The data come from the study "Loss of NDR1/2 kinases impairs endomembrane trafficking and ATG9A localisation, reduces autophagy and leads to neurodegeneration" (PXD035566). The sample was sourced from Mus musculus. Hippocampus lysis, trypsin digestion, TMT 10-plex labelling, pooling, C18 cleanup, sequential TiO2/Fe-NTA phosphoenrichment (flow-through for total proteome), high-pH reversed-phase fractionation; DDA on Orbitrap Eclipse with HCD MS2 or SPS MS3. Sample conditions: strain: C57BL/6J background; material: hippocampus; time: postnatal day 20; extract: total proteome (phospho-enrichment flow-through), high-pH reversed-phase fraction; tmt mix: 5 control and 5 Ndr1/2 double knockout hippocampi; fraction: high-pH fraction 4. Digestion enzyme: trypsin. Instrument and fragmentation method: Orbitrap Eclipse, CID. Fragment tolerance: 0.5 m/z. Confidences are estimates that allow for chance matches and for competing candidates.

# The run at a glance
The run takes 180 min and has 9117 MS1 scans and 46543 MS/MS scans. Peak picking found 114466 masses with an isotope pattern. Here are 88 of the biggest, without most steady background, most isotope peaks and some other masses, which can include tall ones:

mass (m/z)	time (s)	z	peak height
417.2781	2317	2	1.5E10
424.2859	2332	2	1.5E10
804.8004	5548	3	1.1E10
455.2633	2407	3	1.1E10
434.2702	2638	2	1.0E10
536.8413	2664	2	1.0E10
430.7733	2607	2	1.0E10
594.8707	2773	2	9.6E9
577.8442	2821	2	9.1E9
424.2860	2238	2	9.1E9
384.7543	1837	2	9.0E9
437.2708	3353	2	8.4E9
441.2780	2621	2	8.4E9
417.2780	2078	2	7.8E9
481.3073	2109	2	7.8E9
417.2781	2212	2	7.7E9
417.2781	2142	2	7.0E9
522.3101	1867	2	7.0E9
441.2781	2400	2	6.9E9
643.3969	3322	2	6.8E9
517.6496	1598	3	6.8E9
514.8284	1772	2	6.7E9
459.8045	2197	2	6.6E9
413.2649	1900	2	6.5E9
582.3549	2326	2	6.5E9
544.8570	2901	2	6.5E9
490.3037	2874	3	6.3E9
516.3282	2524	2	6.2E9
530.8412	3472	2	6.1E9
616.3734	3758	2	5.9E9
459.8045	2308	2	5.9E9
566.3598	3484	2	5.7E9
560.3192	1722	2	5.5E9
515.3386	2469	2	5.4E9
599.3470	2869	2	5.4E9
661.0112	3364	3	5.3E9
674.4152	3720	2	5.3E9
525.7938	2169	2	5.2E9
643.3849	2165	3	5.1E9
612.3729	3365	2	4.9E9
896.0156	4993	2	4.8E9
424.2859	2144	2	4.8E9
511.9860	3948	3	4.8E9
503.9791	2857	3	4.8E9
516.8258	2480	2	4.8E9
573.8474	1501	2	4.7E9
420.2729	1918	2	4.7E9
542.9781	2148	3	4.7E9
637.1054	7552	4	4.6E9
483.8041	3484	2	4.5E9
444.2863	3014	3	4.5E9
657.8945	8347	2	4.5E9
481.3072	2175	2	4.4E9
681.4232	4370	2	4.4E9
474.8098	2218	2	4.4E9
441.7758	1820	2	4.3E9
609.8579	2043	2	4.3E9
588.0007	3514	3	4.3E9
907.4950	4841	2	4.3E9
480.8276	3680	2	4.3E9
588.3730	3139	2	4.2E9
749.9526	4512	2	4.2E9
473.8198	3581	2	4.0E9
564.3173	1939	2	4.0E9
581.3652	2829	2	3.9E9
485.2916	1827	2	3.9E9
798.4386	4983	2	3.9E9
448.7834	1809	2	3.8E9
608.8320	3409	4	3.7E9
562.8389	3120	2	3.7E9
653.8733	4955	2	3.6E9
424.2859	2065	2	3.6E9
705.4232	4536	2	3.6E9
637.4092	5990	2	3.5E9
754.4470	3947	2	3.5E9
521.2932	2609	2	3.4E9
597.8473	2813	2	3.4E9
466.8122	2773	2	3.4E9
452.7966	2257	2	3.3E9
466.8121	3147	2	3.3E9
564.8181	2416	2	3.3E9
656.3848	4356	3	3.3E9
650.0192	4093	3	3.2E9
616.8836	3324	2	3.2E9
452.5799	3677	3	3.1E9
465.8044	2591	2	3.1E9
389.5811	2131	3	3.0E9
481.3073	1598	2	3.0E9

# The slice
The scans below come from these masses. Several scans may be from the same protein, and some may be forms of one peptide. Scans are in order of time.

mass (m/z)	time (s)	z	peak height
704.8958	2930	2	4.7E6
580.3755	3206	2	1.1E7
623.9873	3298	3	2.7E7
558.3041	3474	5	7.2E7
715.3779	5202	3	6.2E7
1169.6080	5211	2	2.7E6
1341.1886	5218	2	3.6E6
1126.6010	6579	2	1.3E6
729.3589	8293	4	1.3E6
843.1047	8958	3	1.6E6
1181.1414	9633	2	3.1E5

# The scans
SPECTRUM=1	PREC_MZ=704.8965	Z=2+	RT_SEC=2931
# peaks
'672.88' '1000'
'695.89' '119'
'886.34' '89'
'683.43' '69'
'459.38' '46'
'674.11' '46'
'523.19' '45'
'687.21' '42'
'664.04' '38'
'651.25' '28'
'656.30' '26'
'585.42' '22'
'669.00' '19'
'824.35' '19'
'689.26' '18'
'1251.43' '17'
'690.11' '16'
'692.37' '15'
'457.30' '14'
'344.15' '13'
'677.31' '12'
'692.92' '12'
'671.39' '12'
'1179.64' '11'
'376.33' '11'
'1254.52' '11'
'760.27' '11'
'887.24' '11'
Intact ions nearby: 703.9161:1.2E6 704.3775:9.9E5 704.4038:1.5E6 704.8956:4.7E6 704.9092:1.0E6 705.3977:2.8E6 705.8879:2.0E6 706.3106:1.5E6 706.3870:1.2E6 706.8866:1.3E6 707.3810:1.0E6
Match: [+229.1629]-NLQSVDM[+15.9949]K[+229.1629] [90%] / [+229.1629]-NLQFEDGK[+229.1629] [5%]
Fragment annotation, taking the likeliest candidate: prec-H2O²⁺ (695.89), b6 (886.34), y2 (523.19), b3 (585.42), b6 13C (887.24)

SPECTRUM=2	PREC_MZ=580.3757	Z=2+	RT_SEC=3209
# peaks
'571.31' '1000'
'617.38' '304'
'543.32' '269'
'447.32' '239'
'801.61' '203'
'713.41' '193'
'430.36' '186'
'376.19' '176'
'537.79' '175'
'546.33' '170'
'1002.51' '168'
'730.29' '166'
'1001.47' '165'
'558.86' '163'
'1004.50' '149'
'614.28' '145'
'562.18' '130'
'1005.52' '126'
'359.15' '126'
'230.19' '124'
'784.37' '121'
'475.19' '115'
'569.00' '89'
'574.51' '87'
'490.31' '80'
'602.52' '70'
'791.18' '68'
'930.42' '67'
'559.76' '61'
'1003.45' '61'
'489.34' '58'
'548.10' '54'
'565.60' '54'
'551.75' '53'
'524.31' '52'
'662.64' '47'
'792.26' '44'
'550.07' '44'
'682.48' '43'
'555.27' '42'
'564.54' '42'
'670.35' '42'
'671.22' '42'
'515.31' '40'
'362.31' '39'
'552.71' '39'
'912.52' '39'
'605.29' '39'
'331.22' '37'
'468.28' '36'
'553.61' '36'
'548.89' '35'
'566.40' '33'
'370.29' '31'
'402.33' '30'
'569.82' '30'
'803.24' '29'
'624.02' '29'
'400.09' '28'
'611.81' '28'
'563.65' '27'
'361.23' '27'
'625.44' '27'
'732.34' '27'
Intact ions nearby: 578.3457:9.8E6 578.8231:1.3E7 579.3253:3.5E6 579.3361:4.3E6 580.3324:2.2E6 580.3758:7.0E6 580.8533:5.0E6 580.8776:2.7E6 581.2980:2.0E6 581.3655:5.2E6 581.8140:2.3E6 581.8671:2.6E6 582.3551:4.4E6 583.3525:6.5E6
Match: [+229.1629]-EAIAVAK[+229.1629] [99%]
Fragment annotation: prec-H2O²⁺ (571.31), y4 (617.38), b3 (543.32), y2 (447.32), y6 (801.61), b5 (713.41), b2 (430.36), y1 (376.19), y3 (546.33), b4 (614.28), b1 (359.15), b6 (784.37), a3 (515.31), a1 (331.22)

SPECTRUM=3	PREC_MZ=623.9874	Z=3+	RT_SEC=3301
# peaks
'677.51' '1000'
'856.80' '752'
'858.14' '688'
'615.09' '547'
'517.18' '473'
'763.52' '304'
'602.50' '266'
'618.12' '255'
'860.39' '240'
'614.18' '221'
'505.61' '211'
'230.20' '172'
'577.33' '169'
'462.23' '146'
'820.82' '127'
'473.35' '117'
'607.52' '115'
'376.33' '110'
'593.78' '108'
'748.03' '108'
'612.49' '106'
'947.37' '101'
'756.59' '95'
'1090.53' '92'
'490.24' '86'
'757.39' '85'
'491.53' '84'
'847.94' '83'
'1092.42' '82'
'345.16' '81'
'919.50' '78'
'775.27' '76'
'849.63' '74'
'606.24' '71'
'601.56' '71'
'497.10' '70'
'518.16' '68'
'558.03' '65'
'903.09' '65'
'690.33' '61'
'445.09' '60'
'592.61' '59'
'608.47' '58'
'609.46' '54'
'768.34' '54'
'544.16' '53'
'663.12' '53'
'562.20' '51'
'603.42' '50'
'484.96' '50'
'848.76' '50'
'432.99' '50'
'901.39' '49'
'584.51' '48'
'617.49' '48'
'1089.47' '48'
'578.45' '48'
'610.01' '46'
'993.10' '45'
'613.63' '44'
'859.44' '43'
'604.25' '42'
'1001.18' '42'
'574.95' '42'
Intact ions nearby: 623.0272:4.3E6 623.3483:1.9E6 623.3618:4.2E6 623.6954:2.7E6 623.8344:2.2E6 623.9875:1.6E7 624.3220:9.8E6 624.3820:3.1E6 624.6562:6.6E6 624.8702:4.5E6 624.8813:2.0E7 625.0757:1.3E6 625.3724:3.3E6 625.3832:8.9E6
Match: [+229.1629]-DGDSYRSPWSNK[+229.1629] [99%]
Fragment annotation: y9²⁺ (677.51), b3 (517.18), y11²⁺ (763.52), prec-H2O³⁺ (618.12), y5 (860.39), b7²⁺ (505.61), y3 (577.33), b6²⁺ (462.23), y1 (376.33), b11²⁺ (748.03), y6 (947.37), y2 (490.24), b1 (345.16), b3 13C (518.16), b8-H2O (1089.47), y3 13C (578.45)

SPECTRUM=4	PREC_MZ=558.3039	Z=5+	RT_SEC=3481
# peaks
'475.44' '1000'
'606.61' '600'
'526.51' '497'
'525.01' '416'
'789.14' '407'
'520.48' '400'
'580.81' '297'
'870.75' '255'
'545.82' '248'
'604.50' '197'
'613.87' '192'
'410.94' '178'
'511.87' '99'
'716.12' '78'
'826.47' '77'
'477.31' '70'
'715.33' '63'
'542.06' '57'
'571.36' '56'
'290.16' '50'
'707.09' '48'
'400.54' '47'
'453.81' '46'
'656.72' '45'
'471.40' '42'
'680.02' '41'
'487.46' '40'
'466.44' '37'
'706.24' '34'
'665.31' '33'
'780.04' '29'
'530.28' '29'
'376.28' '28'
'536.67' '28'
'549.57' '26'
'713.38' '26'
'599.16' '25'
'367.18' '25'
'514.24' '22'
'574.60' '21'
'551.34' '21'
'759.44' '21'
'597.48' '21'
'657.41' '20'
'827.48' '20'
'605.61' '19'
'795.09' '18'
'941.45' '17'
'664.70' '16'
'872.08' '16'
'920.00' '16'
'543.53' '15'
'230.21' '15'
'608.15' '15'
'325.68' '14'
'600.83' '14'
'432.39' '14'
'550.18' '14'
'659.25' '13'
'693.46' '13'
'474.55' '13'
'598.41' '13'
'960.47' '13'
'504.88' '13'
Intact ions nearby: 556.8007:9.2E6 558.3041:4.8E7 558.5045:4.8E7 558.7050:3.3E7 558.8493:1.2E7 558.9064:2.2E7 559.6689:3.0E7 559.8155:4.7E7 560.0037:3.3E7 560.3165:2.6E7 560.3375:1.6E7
Match: [+229.1629]-AVIHYRDDETM[+15.9949]YVESK[+229.1629]K[+229.1629] [99%]
Fragment annotation: y4²⁺ (475.44), y6²⁺ (606.61), b11³⁺ (526.51), y5²⁺ (525.01), b11²⁺ (789.14), b12³⁺ (580.81), b12²⁺ (870.75), b13³⁺ (613.87), y3²⁺ (410.94), y1 (376.28)

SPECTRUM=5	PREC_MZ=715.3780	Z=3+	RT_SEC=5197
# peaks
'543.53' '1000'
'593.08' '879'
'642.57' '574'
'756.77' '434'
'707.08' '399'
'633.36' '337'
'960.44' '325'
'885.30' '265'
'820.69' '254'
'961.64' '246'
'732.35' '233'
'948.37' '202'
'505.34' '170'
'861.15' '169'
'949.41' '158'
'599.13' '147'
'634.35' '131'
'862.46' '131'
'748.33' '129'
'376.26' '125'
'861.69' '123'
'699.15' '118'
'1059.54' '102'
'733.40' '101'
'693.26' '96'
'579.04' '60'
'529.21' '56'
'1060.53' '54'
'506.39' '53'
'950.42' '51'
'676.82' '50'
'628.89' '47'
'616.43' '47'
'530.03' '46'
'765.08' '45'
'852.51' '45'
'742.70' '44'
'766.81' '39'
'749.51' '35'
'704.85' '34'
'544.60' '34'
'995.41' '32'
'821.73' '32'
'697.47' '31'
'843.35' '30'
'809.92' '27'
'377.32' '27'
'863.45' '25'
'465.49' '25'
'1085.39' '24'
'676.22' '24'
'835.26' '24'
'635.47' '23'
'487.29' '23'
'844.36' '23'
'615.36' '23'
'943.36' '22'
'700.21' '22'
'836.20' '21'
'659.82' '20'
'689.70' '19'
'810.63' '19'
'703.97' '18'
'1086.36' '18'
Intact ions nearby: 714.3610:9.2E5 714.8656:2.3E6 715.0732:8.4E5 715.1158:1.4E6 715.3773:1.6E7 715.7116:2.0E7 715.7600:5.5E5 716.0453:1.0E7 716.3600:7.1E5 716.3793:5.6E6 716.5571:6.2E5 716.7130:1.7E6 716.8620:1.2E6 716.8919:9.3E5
Match: [+229.1629]-GC[+57.0215]WDSIHVVEVQEK[+229.1629] [99%]
Fragment annotation: b7²⁺ (543.53), b8²⁺ (593.08), b9²⁺ (642.57), y11²⁺ or b11²⁺ (756.77), b10²⁺ (707.08), y3 or b3 (633.36), y6 (960.44), b13²⁺ (885.30), b12²⁺ (820.69), y4 (732.35), b6 (948.37), y2 (505.34), y8²⁺ (599.13), b4 (748.33), y1 (376.26), y5 (861.69), y10²⁺ (699.15), y7 (1059.54), y4 13C (733.40), y7 13C (1060.53), y2 13C (506.39), b4 13C (749.51), y1 13C (377.32), b7 (1085.39), b5 (835.26), y2-H2O (487.29), b7 13C (1086.36)

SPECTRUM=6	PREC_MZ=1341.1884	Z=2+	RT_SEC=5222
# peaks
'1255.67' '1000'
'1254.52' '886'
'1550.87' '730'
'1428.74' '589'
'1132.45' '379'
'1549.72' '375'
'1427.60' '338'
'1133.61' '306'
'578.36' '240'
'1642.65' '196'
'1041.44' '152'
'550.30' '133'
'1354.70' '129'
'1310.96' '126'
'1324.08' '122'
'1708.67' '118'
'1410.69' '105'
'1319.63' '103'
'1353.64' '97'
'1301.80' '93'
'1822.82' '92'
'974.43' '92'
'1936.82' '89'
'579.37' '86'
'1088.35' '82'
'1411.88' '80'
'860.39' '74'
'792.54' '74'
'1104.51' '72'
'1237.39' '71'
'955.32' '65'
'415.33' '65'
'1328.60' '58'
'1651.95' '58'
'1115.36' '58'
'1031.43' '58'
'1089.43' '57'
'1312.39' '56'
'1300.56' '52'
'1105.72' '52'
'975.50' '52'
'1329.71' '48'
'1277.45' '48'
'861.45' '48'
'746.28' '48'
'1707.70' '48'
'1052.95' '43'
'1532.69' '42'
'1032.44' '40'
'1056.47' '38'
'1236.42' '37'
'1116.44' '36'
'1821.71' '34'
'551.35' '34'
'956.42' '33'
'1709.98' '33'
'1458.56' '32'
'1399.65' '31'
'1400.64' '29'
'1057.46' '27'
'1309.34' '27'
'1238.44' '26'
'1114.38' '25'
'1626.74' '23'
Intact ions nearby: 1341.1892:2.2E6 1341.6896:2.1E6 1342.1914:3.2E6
Match: [+229.1629]-QGYPANNGTPVVPTTYSSSVSGIR [99%]
Fragment annotation: y12 (1254.52), b9 (1132.45), y15 (1549.72), b12 (1427.60), b9 13C (1133.61), b3 (578.36), a3 (550.30), b15-H2O (1708.67), b12-NH3 (1410.69), y13 (1353.64), b7 (974.43), b3 13C (579.37), b12-NH3 13C (1411.88), b6 (860.39), a9 (1104.51), y9 (955.32), b11 (1328.60), b9-NH3 (1115.36), b8 (1031.43), a11 (1300.56), b7 13C (975.50), b11 13C (1329.71), b6 13C (861.45), b5 (746.28), y17 (1707.70), y15-NH3 (1532.69), b8 13C (1032.44), y10 (1056.47), b9-NH3 13C (1116.44), y18 (1821.71), a12 (1399.65), y10 13C (1057.46), b9-H2O (1114.38)

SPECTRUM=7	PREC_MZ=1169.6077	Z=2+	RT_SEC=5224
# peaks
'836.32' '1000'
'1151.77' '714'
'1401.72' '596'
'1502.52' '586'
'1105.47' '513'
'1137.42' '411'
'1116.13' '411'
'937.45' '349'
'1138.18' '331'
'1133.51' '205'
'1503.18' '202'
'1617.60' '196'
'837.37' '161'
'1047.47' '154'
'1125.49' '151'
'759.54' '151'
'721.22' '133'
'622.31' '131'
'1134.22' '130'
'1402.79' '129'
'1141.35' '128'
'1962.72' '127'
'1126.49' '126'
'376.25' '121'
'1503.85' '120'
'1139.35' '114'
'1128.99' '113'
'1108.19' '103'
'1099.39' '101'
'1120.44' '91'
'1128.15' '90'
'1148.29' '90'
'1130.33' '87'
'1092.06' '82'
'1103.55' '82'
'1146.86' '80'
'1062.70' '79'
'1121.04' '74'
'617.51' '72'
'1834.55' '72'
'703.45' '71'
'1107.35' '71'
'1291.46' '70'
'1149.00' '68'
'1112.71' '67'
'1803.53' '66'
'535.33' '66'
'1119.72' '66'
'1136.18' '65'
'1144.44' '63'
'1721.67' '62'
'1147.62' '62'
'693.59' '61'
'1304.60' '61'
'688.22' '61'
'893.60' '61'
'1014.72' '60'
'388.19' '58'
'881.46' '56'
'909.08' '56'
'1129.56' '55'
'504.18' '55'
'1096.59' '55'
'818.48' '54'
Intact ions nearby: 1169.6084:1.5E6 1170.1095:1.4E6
Match: [+229.1629]-SAFSVDTPEQC[+57.0215]QAALQK[+229.1629] [99%]
Fragment annotation: b6 (836.32), y10 (1401.72), y11 (1502.52), b7 (937.45), y12 (1617.60), b6 13C (837.37), y7 (1047.47), y5 (759.54), b5 (721.22), b4 (622.31), y10 13C (1402.79), b16 (1962.72), y1 (376.25), y3 (617.51), b5-H2O (703.45), b10 (1291.46), b3 (535.33), b14 (1721.67), y9 (1304.60), y4 (688.22), y14-H2O²⁺ (893.60), b2 (388.19), y2 (504.18), b6-H2O (818.48)

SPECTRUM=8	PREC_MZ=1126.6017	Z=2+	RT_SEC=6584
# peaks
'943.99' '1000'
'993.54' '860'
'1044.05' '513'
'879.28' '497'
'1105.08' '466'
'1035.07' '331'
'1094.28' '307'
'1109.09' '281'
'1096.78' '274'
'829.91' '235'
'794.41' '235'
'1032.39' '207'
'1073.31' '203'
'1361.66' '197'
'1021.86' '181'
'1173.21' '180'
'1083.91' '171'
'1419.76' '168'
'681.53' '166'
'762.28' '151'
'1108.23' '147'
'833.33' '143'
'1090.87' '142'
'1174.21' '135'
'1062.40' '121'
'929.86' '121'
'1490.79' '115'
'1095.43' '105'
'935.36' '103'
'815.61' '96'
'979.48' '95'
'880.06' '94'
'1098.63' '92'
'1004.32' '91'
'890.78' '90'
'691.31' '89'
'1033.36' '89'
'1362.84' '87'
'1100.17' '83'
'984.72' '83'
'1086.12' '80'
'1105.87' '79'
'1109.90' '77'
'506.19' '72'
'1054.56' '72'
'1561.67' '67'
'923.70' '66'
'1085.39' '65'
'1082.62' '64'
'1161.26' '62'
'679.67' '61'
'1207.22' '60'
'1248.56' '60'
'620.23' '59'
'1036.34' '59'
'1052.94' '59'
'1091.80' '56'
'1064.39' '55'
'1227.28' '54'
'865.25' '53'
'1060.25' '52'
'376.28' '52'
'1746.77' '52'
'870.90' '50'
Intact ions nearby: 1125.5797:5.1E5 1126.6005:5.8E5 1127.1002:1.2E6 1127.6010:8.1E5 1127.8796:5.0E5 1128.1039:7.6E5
Match: [+229.1629]-FENAAAGNK[+229.1629]PEAVEVTF [99%]
Fragment annotation: b14²⁺ (943.99), b15²⁺ (993.54), b16²⁺ (1044.05), b13²⁺ (879.28), b16-H2O²⁺ (1035.07), b12²⁺ (829.91), y7 (794.41), b9 (1361.66), y11 (1419.76), b5 (762.28), b6 (833.33), y12 (1490.79), b8 (1004.32), b4 (691.31), b9 13C (1362.84), b2 (506.19), y13 (1561.67), y9 (1248.56), b3 (620.23), y15 (1746.77)

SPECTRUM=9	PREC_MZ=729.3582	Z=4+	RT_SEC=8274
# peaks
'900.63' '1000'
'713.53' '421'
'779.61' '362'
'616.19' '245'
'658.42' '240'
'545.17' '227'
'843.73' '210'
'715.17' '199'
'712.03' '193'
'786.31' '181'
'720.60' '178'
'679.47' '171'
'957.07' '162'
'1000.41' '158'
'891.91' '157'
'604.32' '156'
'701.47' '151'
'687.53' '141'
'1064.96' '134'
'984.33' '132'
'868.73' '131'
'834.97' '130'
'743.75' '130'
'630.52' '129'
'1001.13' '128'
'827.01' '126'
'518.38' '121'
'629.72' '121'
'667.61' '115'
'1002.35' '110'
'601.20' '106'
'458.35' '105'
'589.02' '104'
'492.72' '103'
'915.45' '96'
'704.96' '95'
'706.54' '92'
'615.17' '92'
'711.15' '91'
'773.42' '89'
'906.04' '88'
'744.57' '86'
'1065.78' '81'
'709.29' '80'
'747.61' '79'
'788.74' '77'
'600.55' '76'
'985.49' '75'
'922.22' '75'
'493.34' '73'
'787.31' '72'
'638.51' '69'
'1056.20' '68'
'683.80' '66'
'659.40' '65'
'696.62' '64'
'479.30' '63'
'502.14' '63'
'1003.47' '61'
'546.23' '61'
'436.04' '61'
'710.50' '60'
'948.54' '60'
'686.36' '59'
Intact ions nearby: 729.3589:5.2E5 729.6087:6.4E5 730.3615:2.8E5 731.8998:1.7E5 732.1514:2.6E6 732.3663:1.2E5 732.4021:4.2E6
Match: [+229.1629]-LSDLQESINQALDHVRDAEDM[+15.9949]NR [99%]
Fragment annotation: y15²⁺ (900.63), y13²⁺ (779.61), b4 (658.42), b3 (545.17), b5 (786.31), y16²⁺ (957.07), y17²⁺ (1000.41), y11²⁺ (687.53), y18²⁺ (1064.96), b7-H2O (984.33), y12²⁺ (743.75), b6 (915.45), b5 13C (787.31), b4 13C (659.40), b3 13C (546.23), y3 (436.04)

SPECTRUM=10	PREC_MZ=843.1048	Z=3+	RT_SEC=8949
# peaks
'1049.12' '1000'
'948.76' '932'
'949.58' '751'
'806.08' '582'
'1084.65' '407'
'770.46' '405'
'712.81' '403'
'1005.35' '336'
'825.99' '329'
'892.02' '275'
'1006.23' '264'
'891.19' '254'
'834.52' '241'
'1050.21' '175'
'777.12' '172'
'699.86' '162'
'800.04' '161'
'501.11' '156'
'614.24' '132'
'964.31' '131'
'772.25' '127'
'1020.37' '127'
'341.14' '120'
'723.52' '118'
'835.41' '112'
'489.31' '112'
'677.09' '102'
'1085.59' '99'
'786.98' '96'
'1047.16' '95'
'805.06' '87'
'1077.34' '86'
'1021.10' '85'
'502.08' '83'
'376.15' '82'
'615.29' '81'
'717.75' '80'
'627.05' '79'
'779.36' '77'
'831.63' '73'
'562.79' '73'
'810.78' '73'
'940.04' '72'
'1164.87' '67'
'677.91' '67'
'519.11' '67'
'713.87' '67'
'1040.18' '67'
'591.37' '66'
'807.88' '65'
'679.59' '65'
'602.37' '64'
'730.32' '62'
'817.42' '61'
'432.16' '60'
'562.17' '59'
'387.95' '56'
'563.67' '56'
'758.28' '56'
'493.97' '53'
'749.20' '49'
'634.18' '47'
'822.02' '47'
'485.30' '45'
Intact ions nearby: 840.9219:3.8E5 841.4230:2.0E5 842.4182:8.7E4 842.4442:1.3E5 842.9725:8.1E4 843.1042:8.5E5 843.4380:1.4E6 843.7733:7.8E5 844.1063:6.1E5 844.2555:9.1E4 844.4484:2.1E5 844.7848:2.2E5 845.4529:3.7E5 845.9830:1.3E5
Match: [+42.0106]-ASC[+57.0215]ASIDIEDATQHLRDILK[+229.1629] [99%]
Fragment annotation: y14²⁺ (948.76), y10²⁺ (712.81), y15²⁺ (1005.35), y13²⁺ (891.19), y12²⁺ (834.52), b5-H2O (501.11), b6-H2O (614.24), b18²⁺ (1020.37), y2 (489.31), y9²⁺ (677.09), y1 (376.15), b5 (519.11), y3 (602.37), b4 (432.16), y6²⁺ (493.97)

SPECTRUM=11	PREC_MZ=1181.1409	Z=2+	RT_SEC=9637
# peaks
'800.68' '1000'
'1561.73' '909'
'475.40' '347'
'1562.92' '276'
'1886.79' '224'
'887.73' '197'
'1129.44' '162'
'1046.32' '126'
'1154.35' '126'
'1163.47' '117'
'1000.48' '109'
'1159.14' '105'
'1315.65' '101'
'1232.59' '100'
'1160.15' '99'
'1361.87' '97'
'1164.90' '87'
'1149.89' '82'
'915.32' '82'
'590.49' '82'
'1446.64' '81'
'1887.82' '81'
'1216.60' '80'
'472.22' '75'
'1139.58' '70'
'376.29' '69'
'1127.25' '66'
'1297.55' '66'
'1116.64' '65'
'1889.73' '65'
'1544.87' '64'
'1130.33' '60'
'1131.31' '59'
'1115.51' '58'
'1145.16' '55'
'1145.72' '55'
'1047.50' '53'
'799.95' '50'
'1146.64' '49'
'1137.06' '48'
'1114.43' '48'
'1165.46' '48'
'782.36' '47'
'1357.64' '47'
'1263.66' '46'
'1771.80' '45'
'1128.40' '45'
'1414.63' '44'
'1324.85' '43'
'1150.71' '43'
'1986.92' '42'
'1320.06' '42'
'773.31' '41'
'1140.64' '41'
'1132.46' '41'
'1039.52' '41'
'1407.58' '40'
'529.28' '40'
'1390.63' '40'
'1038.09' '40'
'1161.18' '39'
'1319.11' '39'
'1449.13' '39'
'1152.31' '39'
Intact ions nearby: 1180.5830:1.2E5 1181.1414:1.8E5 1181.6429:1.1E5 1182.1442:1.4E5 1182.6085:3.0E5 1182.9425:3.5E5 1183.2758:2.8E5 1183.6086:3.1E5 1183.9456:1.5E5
Match: [+229.1629]-LEGPFNIESVMDPIDVK[+229.1629] [99%]
Fragment annotation: y5 (800.68), b12 (1561.73), y2 (475.40), b12 13C (1562.92), b15 (1886.79), b8 (1129.44), y7 (1046.32), b7 (1000.48), b10 (1315.65), y9 (1232.59), y10 (1361.87), y6 (915.32), y3 (590.49), b11 (1446.64), b15 13C (1887.82), b9 (1216.60), b2 (472.22), y1 (376.29), b10-H2O (1297.55), y15 (1889.73), b12-NH3 (1544.87), b8 13C (1130.33), y8 (1145.72), y7 13C (1047.50), y8 13C (1146.64), y5-H2O (782.36), b14 (1771.80), b5 (773.31), b3 (529.28)

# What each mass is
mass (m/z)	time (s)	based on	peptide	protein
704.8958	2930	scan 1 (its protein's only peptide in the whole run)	[+229.1629]-NLQSVDM[+15.9949]K[+229.1629]	Cd44 (rests on one peptide)
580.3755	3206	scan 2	[+229.1629]-EAIAVAK[+229.1629]	Gemin5
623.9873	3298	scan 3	[+229.1629]-DGDSYRSPWSNK[+229.1629]	Capzb
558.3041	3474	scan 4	[+229.1629]-AVIHYRDDETM[+15.9949]YVESK[+229.1629]K[+229.1629]	Arpc2
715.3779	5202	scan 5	[+229.1629]-GC[+57.0215]WDSIHVVEVQEK[+229.1629]	Capzb
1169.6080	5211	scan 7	[+229.1629]-SAFSVDTPEQC[+57.0215]QAALQK[+229.1629]	Gemin5
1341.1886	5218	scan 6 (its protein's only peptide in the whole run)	[+229.1629]-QGYPANNGTPVVPTTYSSSVSGIR	Small ribosomal subunit protein eS10 (A0A3B2W864) (rests on one peptide)
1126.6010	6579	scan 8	[+229.1629]-FENAAAGNK[+229.1629]PEAVEVTF	Arpc2
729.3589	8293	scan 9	[+229.1629]-LSDLQESINQALDHVRDAEDM[+15.9949]NR	Lama4
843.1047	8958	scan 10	[+42.0106]-ASC[+57.0215]ASIDIEDATQHLRDILK[+229.1629]	Edc4
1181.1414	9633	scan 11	[+229.1629]-LEGPFNIESVMDPIDVK[+229.1629]	Gpc4 (or a close relative)

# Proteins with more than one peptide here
- Scans 2 and 7: 2 peptides of Gem-associated protein 5 (Gemin5, Q8BX17). These scans cover residues 1005-1011 and 1166-1182 of its 1502 residues.
- Scans 3 and 5: 2 peptides of F-actin-capping protein subunit beta (Capzb, P47757). These scans cover residues 67-78 and 146-159 of its 277 residues.
- Scans 4 and 8: 2 peptides of Actin-related protein 2/3 complex subunit 2 (Arpc2, Q9CVB6). These scans cover residues 19-35 and 142-158 of its 300 residues.